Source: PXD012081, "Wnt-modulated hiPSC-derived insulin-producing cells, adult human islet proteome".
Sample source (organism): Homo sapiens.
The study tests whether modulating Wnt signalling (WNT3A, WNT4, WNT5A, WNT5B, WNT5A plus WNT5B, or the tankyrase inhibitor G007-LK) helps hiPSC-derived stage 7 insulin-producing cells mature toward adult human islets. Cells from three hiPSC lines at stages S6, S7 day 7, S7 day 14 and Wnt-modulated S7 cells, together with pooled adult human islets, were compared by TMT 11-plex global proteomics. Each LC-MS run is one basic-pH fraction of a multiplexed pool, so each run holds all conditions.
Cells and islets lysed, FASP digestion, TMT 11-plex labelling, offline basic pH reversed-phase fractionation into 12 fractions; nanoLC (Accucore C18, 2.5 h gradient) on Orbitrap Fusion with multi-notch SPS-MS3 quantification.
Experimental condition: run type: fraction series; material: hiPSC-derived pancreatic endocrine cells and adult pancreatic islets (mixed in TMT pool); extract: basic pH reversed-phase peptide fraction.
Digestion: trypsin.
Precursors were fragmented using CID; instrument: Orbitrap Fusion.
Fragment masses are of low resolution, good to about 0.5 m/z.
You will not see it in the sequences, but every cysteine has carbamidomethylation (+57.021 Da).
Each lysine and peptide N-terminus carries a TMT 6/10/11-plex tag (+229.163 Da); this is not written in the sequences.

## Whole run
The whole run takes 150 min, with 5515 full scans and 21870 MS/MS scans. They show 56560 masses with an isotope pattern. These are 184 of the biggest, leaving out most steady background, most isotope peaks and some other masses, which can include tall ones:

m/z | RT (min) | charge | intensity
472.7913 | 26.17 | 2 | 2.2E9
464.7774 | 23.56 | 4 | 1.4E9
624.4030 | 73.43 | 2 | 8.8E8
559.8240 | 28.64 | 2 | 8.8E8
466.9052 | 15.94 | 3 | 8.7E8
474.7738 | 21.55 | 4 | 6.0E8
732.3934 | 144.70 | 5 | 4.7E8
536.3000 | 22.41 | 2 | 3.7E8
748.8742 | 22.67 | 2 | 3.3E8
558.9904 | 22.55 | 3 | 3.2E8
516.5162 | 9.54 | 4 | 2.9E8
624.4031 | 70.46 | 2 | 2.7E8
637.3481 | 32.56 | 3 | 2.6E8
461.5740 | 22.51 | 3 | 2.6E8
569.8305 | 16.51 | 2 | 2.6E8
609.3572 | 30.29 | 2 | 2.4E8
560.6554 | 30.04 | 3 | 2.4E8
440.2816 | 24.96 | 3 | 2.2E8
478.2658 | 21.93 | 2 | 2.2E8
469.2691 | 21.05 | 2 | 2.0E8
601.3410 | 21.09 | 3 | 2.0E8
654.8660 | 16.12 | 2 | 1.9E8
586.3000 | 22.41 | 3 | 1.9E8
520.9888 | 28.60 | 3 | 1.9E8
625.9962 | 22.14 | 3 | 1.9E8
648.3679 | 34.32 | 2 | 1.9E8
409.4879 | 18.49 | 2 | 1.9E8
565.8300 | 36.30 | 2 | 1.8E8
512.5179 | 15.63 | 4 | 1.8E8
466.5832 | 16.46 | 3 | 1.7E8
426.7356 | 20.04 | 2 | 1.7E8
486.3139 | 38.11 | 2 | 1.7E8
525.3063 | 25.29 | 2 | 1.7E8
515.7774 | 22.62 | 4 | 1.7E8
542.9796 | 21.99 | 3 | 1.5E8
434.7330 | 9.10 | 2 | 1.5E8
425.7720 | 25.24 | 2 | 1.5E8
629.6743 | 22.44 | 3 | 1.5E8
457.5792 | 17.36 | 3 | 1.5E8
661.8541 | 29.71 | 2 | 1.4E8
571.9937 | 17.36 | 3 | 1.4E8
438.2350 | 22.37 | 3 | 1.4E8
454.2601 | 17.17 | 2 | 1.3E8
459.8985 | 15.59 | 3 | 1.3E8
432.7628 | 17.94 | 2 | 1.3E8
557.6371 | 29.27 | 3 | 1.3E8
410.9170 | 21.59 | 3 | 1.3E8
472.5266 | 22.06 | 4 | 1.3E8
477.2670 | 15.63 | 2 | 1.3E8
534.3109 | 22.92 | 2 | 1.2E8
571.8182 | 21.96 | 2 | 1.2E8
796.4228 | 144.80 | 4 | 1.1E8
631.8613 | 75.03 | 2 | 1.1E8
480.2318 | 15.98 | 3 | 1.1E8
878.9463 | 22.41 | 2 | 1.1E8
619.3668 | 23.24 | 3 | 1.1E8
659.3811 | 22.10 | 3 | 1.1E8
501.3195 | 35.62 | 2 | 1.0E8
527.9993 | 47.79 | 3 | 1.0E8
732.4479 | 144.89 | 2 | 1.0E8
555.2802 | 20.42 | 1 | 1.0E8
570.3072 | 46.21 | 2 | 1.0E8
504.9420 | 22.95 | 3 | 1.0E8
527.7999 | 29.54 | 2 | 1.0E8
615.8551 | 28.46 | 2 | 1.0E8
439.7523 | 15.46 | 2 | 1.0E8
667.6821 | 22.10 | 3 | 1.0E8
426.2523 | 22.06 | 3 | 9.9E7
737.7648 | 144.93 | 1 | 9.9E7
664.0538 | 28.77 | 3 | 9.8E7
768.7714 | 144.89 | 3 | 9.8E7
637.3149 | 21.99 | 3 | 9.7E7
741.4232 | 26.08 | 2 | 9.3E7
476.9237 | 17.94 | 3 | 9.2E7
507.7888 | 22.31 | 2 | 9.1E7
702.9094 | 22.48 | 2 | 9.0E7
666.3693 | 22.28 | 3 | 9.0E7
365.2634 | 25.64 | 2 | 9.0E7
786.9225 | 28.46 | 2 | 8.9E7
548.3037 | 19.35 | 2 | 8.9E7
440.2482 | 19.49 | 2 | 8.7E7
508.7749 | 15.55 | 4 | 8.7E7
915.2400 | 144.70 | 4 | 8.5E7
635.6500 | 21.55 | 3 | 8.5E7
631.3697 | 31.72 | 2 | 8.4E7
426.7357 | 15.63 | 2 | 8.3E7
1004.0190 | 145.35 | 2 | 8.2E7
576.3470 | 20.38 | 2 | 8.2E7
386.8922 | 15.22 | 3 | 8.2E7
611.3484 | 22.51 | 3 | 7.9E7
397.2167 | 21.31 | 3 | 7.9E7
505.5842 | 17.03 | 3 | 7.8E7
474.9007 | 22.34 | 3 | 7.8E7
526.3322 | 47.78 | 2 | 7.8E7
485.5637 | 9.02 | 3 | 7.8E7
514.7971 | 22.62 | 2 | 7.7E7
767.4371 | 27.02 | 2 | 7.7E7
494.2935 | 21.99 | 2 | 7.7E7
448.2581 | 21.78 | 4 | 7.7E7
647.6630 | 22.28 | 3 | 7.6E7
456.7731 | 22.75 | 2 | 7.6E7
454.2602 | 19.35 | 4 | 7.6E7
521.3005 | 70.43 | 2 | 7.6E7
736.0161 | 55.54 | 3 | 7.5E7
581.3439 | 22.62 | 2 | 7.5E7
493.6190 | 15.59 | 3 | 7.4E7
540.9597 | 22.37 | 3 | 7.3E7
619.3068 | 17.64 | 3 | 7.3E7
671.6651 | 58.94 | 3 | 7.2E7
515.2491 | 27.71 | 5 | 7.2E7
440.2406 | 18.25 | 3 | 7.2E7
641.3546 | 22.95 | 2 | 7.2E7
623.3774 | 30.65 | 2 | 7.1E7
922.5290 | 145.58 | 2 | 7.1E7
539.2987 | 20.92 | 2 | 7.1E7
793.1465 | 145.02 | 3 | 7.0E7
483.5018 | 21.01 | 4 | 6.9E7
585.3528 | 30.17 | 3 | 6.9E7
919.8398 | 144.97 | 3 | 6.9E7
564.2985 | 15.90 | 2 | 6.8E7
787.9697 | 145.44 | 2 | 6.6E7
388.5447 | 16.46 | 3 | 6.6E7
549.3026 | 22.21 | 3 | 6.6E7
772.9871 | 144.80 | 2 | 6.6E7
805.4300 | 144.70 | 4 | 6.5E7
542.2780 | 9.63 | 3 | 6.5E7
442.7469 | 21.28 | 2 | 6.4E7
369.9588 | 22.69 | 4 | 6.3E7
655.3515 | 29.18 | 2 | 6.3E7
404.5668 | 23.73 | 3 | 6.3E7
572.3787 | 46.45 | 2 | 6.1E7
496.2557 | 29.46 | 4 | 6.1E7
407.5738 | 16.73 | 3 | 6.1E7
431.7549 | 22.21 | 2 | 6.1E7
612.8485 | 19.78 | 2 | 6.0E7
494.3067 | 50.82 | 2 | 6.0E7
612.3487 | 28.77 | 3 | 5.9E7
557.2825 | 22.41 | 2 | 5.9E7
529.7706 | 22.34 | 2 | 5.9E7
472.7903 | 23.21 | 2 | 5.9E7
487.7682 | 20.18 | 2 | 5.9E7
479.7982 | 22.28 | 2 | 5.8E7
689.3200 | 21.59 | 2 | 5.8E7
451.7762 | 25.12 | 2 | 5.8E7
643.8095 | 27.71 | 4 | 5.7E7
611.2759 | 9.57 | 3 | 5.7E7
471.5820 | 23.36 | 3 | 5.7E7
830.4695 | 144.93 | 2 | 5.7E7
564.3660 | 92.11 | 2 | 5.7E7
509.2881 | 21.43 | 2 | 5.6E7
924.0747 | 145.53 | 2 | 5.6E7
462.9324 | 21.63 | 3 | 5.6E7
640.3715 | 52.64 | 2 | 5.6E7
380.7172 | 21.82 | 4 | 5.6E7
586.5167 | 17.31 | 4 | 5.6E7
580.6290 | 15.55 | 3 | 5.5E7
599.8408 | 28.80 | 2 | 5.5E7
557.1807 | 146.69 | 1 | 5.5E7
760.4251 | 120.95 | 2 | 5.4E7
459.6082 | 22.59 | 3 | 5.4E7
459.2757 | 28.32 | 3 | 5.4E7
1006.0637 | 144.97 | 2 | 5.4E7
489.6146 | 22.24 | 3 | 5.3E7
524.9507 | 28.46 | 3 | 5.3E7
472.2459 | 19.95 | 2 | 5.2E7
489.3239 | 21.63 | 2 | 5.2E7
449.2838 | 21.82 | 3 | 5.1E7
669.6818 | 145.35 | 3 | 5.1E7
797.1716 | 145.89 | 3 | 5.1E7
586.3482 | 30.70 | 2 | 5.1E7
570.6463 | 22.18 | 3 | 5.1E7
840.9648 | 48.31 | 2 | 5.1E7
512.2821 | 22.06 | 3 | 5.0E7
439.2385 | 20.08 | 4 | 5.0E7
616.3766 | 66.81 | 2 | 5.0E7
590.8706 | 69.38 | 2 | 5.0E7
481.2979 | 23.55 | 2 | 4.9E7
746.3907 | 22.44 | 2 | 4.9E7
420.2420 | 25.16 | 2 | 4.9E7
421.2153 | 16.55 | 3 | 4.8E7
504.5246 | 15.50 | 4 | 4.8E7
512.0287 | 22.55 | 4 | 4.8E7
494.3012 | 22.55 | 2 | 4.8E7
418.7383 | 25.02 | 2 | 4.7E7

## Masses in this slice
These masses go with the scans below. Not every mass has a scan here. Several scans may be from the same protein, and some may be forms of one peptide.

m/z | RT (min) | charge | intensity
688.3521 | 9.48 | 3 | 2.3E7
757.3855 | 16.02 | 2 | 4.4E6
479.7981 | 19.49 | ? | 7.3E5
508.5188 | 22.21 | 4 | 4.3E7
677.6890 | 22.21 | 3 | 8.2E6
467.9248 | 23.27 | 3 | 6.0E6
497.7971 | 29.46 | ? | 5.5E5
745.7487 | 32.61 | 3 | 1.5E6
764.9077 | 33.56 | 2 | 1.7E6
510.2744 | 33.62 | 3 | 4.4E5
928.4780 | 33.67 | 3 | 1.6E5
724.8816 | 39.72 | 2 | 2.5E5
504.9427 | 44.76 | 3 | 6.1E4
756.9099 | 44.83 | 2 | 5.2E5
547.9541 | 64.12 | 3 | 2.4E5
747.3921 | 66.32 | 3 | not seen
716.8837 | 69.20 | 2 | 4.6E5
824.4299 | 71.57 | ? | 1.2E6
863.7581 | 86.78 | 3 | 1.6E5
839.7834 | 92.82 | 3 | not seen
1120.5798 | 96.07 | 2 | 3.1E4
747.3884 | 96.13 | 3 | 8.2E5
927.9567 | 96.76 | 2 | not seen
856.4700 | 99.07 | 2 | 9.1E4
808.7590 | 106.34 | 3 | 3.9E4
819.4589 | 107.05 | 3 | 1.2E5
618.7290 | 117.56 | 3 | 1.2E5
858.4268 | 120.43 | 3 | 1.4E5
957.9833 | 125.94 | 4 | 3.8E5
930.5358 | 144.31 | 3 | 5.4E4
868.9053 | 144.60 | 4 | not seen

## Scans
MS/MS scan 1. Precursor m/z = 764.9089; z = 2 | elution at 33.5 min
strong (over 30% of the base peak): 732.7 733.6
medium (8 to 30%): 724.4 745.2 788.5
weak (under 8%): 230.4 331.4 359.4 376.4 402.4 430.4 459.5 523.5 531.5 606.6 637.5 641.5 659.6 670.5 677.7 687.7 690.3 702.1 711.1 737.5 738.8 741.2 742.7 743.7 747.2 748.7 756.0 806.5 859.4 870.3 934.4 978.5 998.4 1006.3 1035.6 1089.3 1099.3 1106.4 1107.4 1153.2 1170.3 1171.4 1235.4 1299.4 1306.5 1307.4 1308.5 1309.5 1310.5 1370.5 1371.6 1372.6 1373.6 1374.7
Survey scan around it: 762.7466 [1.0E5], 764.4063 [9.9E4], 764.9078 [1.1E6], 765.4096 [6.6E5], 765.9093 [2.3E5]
Identified fragments: 376.4 y1 +K | 523.5 y2 +M[Oxidation] | 670.5 y3 +F | 430.4 b2 +EA | 531.5 b3 +T | 659.6 b4 +Q | 788.5 b5 +E | 859.4 b6 +A | 724.4 y4-NH3
Peptide: EATQEAFM[Oxidation]K (prob. 99%)

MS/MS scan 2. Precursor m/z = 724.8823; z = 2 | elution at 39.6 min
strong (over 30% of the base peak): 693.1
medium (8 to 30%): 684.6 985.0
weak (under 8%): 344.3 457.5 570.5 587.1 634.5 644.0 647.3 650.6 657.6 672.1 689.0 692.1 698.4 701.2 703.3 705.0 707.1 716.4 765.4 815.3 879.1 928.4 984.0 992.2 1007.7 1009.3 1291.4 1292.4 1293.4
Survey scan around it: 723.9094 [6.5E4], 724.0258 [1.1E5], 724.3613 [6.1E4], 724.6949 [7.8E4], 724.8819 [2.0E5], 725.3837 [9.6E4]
Identified fragments: 457.5 b2 +NL | 570.5 b3 +I | 684.6 b4 +N
Peptide: NLINPSCM[Oxidation]VR (prob. 90%)

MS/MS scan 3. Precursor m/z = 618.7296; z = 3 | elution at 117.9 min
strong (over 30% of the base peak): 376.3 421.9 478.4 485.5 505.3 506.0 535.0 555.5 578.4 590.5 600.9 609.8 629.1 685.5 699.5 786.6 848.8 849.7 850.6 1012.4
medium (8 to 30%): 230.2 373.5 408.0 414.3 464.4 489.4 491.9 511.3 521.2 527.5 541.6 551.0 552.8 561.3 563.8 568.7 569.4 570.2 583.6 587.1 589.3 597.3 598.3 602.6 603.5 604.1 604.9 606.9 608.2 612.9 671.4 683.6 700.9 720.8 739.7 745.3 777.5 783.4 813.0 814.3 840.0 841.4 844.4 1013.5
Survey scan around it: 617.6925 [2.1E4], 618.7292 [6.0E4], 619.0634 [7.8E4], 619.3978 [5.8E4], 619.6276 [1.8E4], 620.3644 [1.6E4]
Identified fragments: 373.5 y6++ | 777.5 y12++ | 414.3 b2 +AL | 421.9 b4++ +AK | 506.0 b6++ +PA | 555.5 b7++ +V | 629.1 b8++ +F | 485.5 y4 or b3 | 685.5 y10++ or b9++ | 612.9 precursor-H2O+++
Peptide: ALAKPAVFIPVNR (prob. 99%)

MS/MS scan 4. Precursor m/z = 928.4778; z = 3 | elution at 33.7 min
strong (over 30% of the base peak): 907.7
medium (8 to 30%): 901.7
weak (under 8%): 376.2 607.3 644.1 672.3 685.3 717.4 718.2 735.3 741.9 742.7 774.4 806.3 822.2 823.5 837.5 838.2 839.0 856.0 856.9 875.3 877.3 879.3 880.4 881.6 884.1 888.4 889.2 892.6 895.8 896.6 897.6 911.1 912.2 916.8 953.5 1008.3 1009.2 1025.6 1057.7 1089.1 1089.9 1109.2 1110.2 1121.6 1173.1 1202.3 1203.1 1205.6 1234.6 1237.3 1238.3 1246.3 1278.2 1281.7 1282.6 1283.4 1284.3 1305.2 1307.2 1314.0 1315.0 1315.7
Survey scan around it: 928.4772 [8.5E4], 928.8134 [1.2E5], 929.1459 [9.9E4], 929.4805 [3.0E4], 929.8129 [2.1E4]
Identified fragments: 607.3 y3 +CAK | 879.3 y6 +GSQ | 838.2 b10++ | 880.4 y6 13C
Peptide: SPEEKQEM[Oxidation]LQTEGSQCAK (prob. 90%)

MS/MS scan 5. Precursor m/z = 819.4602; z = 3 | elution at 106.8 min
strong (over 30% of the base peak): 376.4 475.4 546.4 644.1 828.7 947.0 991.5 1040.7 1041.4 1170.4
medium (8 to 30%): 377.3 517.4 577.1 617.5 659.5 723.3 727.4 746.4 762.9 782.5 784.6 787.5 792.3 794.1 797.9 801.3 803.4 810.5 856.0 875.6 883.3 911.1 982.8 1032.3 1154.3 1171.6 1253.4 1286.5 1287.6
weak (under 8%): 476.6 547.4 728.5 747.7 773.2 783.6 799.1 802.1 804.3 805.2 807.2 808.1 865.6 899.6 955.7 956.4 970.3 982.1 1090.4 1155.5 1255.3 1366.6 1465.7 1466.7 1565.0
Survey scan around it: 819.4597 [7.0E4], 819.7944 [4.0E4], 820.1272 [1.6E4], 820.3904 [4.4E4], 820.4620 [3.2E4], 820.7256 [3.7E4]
Identified fragments: 376.4 y1 +K | 475.4 y2 +V | 546.4 y3 +A | 659.5 y4 +L | 746.4 y5 +S | 875.6 y6 +E | 644.1 y10++ | 723.3 y12++ +SA | 865.6 y15++ +TPS | 517.4 b3 +ESA | 828.7 b6 +PLT | 1366.6 b12 | 856.0 b15++ +SQE | 899.6 b16++ +S | 991.5 b18++ +LA | 1041.4 b19++ +V | 1171.6 y9-H2O | 810.5 b6-H2O | 577.1 b10-H2O++ | 782.5 b14-H2O++ | 947.0 b17-H2O++ | 982.8 b18-H2O++ | 1032.3 b19-H2O++ | 727.4 b5 or b13++ | 377.3 y1 13C | 476.6 y2 13C | 547.4 y3 13C
Peptide: ESAPLTPSSAPVSQESLAVK (prob. 99%)

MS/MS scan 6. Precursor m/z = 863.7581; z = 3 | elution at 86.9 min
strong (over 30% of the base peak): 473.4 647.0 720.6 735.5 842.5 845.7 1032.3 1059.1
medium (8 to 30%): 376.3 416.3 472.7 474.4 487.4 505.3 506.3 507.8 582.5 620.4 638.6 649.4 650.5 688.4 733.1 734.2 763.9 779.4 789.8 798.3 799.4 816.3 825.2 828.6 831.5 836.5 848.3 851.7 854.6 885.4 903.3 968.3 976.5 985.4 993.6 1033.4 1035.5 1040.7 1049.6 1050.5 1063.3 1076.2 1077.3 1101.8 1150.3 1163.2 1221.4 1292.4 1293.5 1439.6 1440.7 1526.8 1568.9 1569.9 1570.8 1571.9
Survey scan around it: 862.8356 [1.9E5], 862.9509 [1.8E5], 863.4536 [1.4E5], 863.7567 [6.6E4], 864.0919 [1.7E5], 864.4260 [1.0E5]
Identified fragments: 376.3 y1 +K | 473.4 y2 +P | 620.4 y3 +M[Oxidation] | 735.5 y4 +D | 976.5 y6 +LQ | 1150.3 y8 +SS | 649.4 y9++ +F | 779.4 y11++ +ME | 416.3 b2 +SV | 487.4 b3 +A | 688.4 b5 +SN | 816.3 b6 +Q | 903.3 b7 +S | 1032.3 b8 +E | 582.5 b9++ +M | 1292.4 b10 +E | 647.0 b10++ | 1439.6 b11 +F | 720.6 b11++ | 1526.8 b12 +S | 763.9 b12++ | 985.4 b16++ | 1059.1 b17++ +M[Oxidation] | 799.4 b6-NH3 | 885.4 b7-H2O | 798.3 b6-H2O or b13-H2O++ | 474.4 y2 13C | 1033.4 b8 13C | 1293.5 b10 13C | 1440.7 b11 13C
Peptide: SVASNQSEMEFSSLQDM[Oxidation]PK (prob. 99%)

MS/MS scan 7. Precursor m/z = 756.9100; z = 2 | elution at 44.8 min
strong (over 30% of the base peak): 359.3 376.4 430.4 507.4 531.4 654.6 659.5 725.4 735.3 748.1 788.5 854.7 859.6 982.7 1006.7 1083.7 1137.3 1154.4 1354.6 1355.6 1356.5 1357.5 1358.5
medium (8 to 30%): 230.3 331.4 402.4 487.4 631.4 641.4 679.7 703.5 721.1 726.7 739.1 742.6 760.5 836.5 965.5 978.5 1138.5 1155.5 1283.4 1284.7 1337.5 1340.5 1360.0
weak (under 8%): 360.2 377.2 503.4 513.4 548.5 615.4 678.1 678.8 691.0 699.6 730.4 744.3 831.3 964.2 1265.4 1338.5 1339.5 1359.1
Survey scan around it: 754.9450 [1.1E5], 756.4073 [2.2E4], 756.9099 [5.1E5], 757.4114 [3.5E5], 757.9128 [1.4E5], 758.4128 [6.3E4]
Relative to scan 1, the neutral mass is about 16.00 Da lighter. Shared peaks include that scan's b2, b3, b4, b5, b6 and y1. Shifted by that mass: that scan's y2 to 507.4, y3 to 654.6.
Identified fragments: 376.4 y1 +K | 507.4 y2 +M | 654.6 y3 +F | 725.4 y4 +A | 854.7 y5 +E | 982.7 y6 +Q | 1083.7 y7 +T | 359.3 b1 +E | 430.4 b2 +A | 531.4 b3 +T | 659.5 b4 +Q | 788.5 b5 +E | 859.6 b6 +A | 1006.7 b7 +F | 836.5 y5-H2O | 513.4 b3-H2O | 641.4 b4-H2O | 331.4 a1 | 402.4 a2 | 503.4 a3 | 760.5 a5 | 748.1 precursor-H2O++ | 360.2 b1 13C | 377.2 y1 13C
Peptide: EATQEAFMK (prob. 99%)

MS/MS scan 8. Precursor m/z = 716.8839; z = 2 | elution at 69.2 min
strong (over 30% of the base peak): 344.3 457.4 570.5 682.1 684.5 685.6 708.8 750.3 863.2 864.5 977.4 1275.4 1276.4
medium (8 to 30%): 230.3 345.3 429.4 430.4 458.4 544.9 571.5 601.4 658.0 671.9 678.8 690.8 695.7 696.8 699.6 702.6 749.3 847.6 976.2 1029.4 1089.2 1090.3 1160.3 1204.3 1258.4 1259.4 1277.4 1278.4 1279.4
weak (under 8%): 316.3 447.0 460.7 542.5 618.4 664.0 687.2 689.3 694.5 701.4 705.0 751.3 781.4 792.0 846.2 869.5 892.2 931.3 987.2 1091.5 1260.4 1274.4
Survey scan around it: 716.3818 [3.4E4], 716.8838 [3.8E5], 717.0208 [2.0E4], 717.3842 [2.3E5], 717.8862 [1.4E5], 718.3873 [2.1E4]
Relative to scan 2, the neutral mass is about 16.00 Da lighter. The peaks in common include scan 2's b2, b3 and b4.
Identified fragments: 749.3 y6 | 863.2 y7 +N | 344.3 b1 +N | 457.4 b2 +L | 570.5 b3 +I | 684.5 b4 +N | 781.4 b5 +P | 316.3 a1 | 429.4 a2 | 542.5 a3 | 708.8 precursor-NH3++ | 685.6 b4 13C
Peptide: NLINPSCMVR (prob. 99%)

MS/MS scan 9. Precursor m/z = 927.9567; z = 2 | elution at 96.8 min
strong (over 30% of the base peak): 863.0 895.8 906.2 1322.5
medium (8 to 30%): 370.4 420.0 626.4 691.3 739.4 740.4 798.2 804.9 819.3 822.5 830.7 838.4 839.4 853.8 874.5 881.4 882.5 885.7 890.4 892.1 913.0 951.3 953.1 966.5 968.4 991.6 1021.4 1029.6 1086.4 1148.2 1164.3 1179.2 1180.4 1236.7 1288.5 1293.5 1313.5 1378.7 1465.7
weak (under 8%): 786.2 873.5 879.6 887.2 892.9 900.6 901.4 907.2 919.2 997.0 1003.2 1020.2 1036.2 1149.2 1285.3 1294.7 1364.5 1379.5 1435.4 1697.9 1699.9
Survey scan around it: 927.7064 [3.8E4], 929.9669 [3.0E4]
Identified fragments: 1293.5 y10 | 1364.5 y11 +A | 1465.7 y12 +T | 691.3 b4 | 819.3 b5 +Q | 890.4 b6 +A | 1003.2 b7 +L | 873.5 b6-NH3 | 1294.7 y10 13C
Peptide: CTAEQALQCEFLR (prob. 90%)

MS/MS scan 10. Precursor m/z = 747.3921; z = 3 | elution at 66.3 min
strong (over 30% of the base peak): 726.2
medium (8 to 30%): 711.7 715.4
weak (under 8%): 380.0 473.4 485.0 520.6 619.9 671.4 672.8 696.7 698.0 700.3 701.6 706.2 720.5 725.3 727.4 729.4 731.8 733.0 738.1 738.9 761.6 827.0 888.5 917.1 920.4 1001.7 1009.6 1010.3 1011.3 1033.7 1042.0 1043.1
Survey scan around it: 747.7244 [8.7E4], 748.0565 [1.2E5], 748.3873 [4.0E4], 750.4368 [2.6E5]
Identified fragments: 380.0 y4++ | 671.4 b5
Peptide: NGGNVLQMM[Oxidation]YEKPER (prob. 50%); else NGGNVLQM[Oxidation]MYEKPER (prob. 40%)
The peaks do not settle the modification site.

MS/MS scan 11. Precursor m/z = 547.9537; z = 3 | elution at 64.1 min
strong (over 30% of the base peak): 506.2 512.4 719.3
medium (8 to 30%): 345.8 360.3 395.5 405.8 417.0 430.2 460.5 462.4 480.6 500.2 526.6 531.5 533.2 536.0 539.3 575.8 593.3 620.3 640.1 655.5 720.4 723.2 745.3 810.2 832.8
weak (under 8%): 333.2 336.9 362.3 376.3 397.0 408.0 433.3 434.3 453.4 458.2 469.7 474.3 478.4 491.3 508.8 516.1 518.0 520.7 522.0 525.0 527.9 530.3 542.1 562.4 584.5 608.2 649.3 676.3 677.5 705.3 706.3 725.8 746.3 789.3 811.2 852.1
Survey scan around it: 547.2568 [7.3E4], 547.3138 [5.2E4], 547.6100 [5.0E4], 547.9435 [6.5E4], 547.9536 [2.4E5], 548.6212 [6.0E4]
Identified fragments: 333.2 y3 +SAR | 608.2 y5 +QM[Oxidation] | 723.2 y6 +D | 810.2 y7 +S | 405.8 y7++ | 462.4 y8++ +L | 620.3 b4 | 719.3 b5 +V | 417.0 b6++ +L | 460.5 b7++ +S | 655.5 b10++ +DQM[Oxidation] | 458.2 b2-H2O | 720.4 b5 13C | 811.2 y7 13C
Peptide: FVSGVLSDQM[Oxidation]SAR (prob. 99%)

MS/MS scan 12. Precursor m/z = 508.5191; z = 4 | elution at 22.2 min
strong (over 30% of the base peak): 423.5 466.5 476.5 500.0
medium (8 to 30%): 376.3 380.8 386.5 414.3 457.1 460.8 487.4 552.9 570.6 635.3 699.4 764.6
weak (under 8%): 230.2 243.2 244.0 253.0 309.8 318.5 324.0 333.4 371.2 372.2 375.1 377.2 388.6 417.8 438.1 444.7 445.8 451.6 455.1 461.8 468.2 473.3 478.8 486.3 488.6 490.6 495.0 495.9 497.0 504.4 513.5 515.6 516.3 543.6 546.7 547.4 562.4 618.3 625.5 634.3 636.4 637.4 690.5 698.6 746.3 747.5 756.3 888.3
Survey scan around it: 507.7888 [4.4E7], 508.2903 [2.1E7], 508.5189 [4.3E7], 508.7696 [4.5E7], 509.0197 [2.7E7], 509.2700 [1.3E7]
Identified fragments: 376.3 y1 +K | 635.3 y3 +MQ | 386.5 b1 +R | 444.7 b5++ | 513.5 b6++ +H | 570.6 b7++ +N | 380.8 b7+++ | 634.3 b8++ +Q | 423.5 b8+++ | 466.5 b9+++ +E | 552.9 b11+++ +MQ | 486.3 y2-H2O | 487.4 y2-NH3 | 764.6 y4 or b10++ | 377.2 y1 13C | 636.4 y3 13C
Peptide: RMEELHNQEMQK (prob. 99%)

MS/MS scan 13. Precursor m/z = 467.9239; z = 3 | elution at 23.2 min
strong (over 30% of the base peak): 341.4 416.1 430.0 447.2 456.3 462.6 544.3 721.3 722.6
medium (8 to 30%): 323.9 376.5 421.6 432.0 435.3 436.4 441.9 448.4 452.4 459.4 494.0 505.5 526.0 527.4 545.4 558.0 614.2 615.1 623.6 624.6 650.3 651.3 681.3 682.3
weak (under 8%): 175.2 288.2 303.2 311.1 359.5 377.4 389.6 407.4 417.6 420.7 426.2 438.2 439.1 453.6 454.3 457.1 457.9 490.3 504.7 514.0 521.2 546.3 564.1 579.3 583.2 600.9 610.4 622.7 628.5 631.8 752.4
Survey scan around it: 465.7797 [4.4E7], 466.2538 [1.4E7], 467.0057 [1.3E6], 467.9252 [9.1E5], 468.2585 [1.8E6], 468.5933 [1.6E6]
Identified fragments: 175.2 y1 +R | 288.2 y2 +L | 416.1 y3 +Q | 544.3 y4 +Q | 681.3 y5 +H | 341.4 y5++ | 752.4 y6 +A | 505.5 y8++ +WA | 579.3 b2 +YW | 650.3 b3 +A | 721.3 b4 +A | 430.0 b5++ +H | 494.0 b6++ +Q | 558.0 b7++ +Q | 614.2 b8++ +L | 545.4 y4 13C | 651.3 b3 13C | 682.3 y5 13C
Peptide: YWAAHQQLR (prob. 99%)

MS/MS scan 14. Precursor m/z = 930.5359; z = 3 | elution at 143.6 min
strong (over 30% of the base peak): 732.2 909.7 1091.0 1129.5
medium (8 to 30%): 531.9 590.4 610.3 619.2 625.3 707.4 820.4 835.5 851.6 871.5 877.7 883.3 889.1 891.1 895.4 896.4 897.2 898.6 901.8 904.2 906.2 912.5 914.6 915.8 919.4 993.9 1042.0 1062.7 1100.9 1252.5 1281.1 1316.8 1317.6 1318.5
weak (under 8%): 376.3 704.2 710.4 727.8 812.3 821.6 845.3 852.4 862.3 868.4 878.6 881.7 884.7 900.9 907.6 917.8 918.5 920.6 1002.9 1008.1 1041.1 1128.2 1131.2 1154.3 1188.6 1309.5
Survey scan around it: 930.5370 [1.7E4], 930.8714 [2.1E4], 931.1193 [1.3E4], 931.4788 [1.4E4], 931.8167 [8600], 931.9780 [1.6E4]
Identified fragments: 376.3 y1 +K | 590.4 y3 +TL | 1062.7 y5 +KD | 531.9 y5++ | 710.4 y8++ +LED | 895.4 y11++ +QLE | 993.9 y13++ +PV | 1042.0 y14++ +P | 1091.0 y15++ +P | 1252.5 y18++ +PPE | 835.5 y18+++ | 610.3 b4 | 707.4 b5 +P | 1100.9 b16++
Peptide: GPPEPPPVQLELEDKDTLK (prob. 99%)

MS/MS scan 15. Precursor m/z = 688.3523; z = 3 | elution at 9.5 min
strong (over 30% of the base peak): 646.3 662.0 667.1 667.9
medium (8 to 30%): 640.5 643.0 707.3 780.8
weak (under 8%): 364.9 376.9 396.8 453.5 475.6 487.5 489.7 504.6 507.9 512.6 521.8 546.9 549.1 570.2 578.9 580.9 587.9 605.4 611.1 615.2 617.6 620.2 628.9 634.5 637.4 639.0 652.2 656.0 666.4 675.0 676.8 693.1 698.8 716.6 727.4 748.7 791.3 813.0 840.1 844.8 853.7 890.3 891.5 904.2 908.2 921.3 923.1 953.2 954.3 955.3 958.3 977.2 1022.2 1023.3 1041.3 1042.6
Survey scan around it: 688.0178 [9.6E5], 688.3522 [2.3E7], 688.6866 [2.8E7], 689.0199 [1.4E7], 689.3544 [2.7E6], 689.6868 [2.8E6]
Identified fragments: 662.0 b3 +RM[Oxidation]E | 791.3 b4 +E | 707.3 b9++ | 780.8 b10++ +M[Oxidation]
Peptide: RM[Oxidation]EELHNQEM[Oxidation]QK (prob. 90%)

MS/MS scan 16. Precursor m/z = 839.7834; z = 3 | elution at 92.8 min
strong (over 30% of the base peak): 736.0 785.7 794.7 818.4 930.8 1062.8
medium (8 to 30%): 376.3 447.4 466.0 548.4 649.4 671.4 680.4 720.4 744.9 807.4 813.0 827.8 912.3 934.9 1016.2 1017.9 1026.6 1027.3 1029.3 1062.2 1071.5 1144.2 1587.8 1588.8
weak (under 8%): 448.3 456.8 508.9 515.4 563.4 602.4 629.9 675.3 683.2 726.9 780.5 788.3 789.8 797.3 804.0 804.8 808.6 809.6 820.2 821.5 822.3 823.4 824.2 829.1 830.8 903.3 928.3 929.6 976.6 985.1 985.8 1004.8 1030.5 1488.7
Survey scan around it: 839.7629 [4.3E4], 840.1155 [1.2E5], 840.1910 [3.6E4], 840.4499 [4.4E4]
Identified fragments: 376.3 y1 +K | 447.4 y2 +A | 548.4 y3 +T | 649.4 y4 +T | 720.4 y5 +A | 930.8 y7 +PI | 466.0 y7++ | 515.4 y8++ +V | 929.6 y15++ | 448.3 b2 +AM[Oxidation] | 563.4 b3 +D | 788.3 b5 +PQ | 903.3 b6 +D | 629.9 b9++ +LQN | 680.4 b10++ +T | 1488.7 b11 +E | 744.9 b11++ | 1587.8 b12 +V | 794.7 b12++ | 934.9 b15++ +PIA | 1071.5 b18++ +TTA | 1026.6 y17-H2O++ | 671.4 b10-H2O++ | 736.0 b11-H2O++ | 785.7 b12-H2O++ | 976.6 b16-H2O++ | 1062.8 b18-H2O++ | 1027.3 b17-H2O++ or y17-NH3++ | 1588.8 b12 13C
Peptide: AM[Oxidation]DPQDLQNTEVPIATTAK (prob. 99%)

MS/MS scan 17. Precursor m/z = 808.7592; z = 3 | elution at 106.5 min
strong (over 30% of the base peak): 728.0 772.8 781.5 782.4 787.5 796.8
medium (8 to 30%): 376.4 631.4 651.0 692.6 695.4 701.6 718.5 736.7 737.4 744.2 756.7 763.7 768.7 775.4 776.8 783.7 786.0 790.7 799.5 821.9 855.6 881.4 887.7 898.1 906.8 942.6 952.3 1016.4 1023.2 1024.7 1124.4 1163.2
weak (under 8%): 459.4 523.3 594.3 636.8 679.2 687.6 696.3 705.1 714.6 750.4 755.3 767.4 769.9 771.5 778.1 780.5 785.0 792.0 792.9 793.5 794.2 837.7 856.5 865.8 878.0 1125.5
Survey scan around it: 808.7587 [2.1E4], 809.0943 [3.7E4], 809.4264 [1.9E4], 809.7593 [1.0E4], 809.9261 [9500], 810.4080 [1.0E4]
Identified fragments: 376.4 y1 +K | 523.3 y2 +M[Oxidation] | 594.3 y3 +A | 695.4 y4 +T | 881.4 y6 +VS | 952.3 y7 +A | 1124.4 y9 +TA | 631.4 y10++ +H | 705.1 y11++ +F | 898.1 y14++ +QEE | 1016.4 b6 | 651.0 b8++ +FH | 701.6 b9++ +T | 736.7 b10++ +A | 772.8 b11++ +A | 821.9 b12++ +V | 728.0 b10-H2O++ | 942.6 b15-H2O++ | 1125.5 y9 13C
Peptide: WLTQEEFHTAAVSTAM[Oxidation]K (prob. 99%)

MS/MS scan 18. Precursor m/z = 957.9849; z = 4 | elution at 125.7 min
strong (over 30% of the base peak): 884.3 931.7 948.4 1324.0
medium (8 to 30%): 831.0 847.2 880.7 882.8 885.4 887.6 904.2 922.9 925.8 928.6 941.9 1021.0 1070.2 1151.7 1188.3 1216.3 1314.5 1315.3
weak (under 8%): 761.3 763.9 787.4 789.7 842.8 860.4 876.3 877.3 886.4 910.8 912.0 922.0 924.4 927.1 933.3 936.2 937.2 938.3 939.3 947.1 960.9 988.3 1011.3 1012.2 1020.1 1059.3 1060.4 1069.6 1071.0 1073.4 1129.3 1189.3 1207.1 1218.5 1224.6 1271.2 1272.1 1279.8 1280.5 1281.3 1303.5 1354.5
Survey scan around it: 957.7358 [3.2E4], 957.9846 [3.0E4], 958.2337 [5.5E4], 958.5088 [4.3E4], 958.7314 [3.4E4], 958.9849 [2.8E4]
Identified fragments: 761.3 y6 | 860.4 y7 +V | 831.0 y12++ | 887.6 y13++ +L | 1021.0 y15++ +EH | 1070.2 y16++ +V | 1151.7 y17++ +Y | 1216.3 y18++ +E | 1324.0 y20++ +SQ | 882.8 y20+++ | 928.6 y21+++ +H | 948.4 b6
Peptide: IM[Oxidation]QNTDPHSQEYVEHLKDEAQVCAIIER at M+1 (prob. 98%)

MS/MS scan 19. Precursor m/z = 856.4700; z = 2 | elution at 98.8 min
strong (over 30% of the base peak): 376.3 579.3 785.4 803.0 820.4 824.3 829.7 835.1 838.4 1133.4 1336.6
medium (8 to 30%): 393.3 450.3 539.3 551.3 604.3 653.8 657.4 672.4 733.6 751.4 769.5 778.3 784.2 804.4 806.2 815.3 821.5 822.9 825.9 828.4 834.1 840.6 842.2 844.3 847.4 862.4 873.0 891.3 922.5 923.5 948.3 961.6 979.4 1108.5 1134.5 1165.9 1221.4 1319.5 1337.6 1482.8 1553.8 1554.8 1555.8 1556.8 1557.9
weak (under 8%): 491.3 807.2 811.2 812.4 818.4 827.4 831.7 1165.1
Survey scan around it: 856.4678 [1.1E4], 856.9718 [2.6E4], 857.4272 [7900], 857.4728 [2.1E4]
Identified fragments: 376.3 y1 +K | 491.3 y2 +N[Deamidated] | 604.3 y3 +I | 751.4 y4 +F | 979.4 y6 +EV | 1133.4 y8 +PG | 393.3 b1 +Y | 450.3 b2 +G | 579.3 b3 +E | 862.4 b6 +PGE | 1108.5 b8 +VF | 1336.6 b10 +IN[Deamidated] | 844.3 b6-H2O | 551.3 a3 | 961.6 b7 or y6-H2O | 1319.5 y10 or b10-NH3 | 847.4 precursor-H2O++ | 1134.5 y8 13C | 1337.6 b10 13C
Peptide: YGEPGEVFIN[Deamidated]K (prob. 99%)

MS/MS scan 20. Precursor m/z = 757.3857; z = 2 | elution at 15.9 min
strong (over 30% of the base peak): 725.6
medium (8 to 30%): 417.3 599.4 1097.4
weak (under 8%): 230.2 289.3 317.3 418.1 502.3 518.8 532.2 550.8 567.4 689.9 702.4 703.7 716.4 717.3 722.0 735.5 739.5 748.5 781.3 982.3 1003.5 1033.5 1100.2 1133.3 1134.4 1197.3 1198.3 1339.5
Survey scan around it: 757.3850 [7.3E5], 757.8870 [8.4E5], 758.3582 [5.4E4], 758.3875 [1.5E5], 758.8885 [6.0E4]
Identified fragments: 417.3 y3 +QNR | 532.2 y4 +N[Deamidated] | 550.8 y10++ | 599.4 y11++ +P | 317.3 b1 +S | 1097.4 b9 | 748.5 precursor-H2O++ | 418.1 y3 13C
Peptide: SPPPGM[Oxidation]GLN[Deamidated]QNR (prob. 55%); else SPPP[Oxidation]GMGLN[Deamidated]QNR (prob. 40%)
The peaks do not settle the modification site.

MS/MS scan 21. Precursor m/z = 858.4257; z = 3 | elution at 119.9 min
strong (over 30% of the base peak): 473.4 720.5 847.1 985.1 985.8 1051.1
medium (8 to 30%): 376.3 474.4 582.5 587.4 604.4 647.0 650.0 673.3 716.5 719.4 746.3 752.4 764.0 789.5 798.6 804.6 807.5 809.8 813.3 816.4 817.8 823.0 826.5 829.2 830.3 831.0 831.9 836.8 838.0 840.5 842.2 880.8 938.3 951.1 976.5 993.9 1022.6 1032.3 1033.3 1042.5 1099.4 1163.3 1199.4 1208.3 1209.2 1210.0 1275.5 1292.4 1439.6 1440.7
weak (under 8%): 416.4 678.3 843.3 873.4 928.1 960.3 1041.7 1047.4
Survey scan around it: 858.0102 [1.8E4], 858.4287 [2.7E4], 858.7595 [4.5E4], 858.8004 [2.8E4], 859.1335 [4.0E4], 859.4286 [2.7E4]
Relative to scan 6, the neutral mass is about 16.00 Da lighter. Shared peaks include that scan's b10, b10++, b11, b11++, b12++, b16++, y1 and y2. Moved by the same mass, divided by the ion's charge: that scan's b17++ to 1051.1, y3 to 604.4, y4 to 719.4, y6 to 960.3.
Identified fragments: 376.3 y1 +K | 473.4 y2 +P | 604.4 y3 +M | 719.4 y4 +D | 847.1 y5 +Q | 960.3 y6 +L | 1047.4 y7 +S | 416.4 b2 +SV | 816.4 b6 | 1032.3 b8 +SE | 582.5 b9++ +M | 1292.4 b10 +E | 647.0 b10++ | 1439.6 b11 +F | 720.5 b11++ | 764.0 b12++ +S | 807.5 b13++ +S | 928.1 b15++ +LQ | 985.1 b16++ +D | 1051.1 b17++ +M | 1099.4 b18++ +P | 587.4 y3-NH3 | 976.5 b16-H2O++ | 798.6 b13-H2O++ or b6-H2O | 474.4 y2 13C | 1033.3 b8 13C | 1440.7 b11 13C
Peptide: SVASNQSEMEFSSLQDMPK (prob. 99%)

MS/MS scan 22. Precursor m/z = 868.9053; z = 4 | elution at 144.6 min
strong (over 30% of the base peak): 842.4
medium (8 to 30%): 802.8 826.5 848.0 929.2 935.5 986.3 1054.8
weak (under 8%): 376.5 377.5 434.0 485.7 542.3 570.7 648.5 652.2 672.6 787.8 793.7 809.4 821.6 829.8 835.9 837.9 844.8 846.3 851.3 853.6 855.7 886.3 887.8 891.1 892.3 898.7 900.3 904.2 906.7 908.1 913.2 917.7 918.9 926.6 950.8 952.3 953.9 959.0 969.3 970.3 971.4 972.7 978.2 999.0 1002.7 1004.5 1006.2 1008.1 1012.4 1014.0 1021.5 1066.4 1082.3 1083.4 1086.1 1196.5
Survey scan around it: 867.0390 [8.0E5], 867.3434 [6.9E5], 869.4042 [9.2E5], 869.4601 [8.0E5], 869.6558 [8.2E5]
Identified fragments: 802.8 y15++ | 1021.5 y20++ | 1086.1 y21++ +E | 935.5 b18++ | 842.4 y7-NH3 or y16-H2O++ | 929.2 y18++ or y8-NH3 | 986.3 y9-NH3 or y19++
Peptide: FPPLGGGGGIGYEANPGVPPATM[Oxidation]SGSM[Dioxidation]MGSDMR (prob. 5%); else FPPLGGGGGIGYEANPGVPPATM[Oxidation]SGSMM[Dioxidation]GSDMR (prob. 5%); else FPPLGGGGGIGYEANPGVPPATMSGSM[Dioxidation]M[Oxidation]GSDMR (prob. 5%); else FPPLGGGGGIGYEANPGVPPATMSGSM[Dioxidation]MGSDM[Oxidation]R (prob. 5%)
The peaks do not settle the modification site.

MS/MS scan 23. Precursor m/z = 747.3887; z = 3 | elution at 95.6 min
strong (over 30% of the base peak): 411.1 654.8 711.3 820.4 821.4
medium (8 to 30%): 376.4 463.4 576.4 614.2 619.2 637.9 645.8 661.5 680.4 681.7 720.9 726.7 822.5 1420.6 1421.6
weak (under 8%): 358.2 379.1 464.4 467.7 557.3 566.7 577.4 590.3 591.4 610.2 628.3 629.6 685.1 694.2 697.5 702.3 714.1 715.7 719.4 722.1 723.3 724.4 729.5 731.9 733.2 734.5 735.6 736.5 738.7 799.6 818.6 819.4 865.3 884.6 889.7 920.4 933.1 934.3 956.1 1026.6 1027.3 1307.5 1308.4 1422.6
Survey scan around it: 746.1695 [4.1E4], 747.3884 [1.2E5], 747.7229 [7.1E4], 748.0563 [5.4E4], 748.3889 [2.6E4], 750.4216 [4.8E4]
Identified fragments: 376.4 y1 +K | 463.4 y2 +S | 576.4 y3 +I | 820.4 y5 +PM[Oxidation] | 411.1 y5++ | 680.4 b4 | 619.2 b9++ | 654.8 b10++ +A | 1420.6 b11 +I | 711.3 b11++ | 933.1 b15++ | 358.2 y1-H2O | 464.4 y2 13C | 577.4 y3 13C | 821.4 y5 13C | 1421.6 b11 13C
Peptide: DTAYPETNDAIPM[Oxidation]ISK (prob. 90%)

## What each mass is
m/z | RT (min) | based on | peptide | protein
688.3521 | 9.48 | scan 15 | RM[Oxidation]EELHNQEM[Oxidation]QK | SFPQ
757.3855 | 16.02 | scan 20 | SPPPGM[Oxidation]GLN[Deamidated]QNR (site uncertain) | SFPQ
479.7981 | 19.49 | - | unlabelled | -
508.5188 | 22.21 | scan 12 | RMEELHNQEMQK | SFPQ
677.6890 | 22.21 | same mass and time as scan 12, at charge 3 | RMEELHNQEMQK | SFPQ
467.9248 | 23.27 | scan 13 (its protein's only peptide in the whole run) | YWAAHQQLR | HOMEZ (rests on one peptide)
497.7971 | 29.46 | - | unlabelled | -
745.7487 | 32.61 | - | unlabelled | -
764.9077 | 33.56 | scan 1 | EATQEAFM[Oxidation]K | ALDOB
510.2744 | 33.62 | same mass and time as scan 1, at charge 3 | EATQEAFM[Oxidation]K | ALDOB
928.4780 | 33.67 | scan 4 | SPEEKQEM[Oxidation]LQTEGSQCAK | ATP6V1H
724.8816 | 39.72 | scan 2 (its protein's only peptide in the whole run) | NLINPSCM[Oxidation]VR | RANBP6 (rests on one peptide)
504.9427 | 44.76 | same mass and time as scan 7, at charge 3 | EATQEAFMK | ALDOB
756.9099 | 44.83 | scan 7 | EATQEAFMK | ALDOB
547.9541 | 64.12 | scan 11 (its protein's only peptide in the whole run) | FVSGVLSDQM[Oxidation]SAR | SLC37A4 (rests on one peptide)
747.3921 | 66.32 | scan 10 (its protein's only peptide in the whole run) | NGGNVLQMM[Oxidation]YEKPER (site uncertain) | DCK (rests on one peptide)
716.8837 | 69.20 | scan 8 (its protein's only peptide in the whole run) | NLINPSCMVR | RANBP6 (rests on one peptide)
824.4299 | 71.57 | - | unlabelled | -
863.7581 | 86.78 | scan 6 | SVASNQSEMEFSSLQDM[Oxidation]PK | CCAR2
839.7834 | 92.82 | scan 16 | AM[Oxidation]DPQDLQNTEVPIATTAK | RAB3GAP2
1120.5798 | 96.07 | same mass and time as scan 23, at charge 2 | DTAYPETNDAIPM[Oxidation]ISK | SMC3
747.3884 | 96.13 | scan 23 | DTAYPETNDAIPM[Oxidation]ISK | SMC3
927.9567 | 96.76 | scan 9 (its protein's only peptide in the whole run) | CTAEQALQCEFLR | CDK13 (rests on one peptide)
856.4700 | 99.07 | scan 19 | YGEPGEVFIN[Deamidated]K | SFPQ
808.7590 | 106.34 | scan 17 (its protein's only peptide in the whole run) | WLTQEEFHTAAVSTAM[Oxidation]K | MUTYH (rests on one peptide)
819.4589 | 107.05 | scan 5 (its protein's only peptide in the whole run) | ESAPLTPSSAPVSQESLAVK | DMXL1 (rests on one peptide)
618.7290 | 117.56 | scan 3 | ALAKPAVFIPVNR | DHX37
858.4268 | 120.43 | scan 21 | SVASNQSEMEFSSLQDMPK | CCAR2
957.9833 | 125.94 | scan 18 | IM[Oxidation]QNTDPHSQEYVEHLKDEAQVCAIIER at M+1 | EIF3CL (or a close relative)
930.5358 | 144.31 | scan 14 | GPPEPPPVQLELEDKDTLK | DHX37
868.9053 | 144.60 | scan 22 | FPPLGGGGGIGYEANPGVPPATM[Oxidation]SGSM[Dioxidation]MGSDMR (only a guess) | SFPQ, if the peptide is right

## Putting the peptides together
- Scans 3 and 14: 2 peptides of Probable ATP-dependent RNA helicase DHX37 (DHX37, Q8IY37). These scans cover residues 23-41 and 229-241 of its 1157 residues.
- Scans 12, 15, 19 and 20: 3 peptides of Splicing factor, proline- and glutamine-rich (SFPQ, P23246). These scans cover residues 33-44, 320-330 and 548-559 of its 707 residues. Scan 22 may belong here too.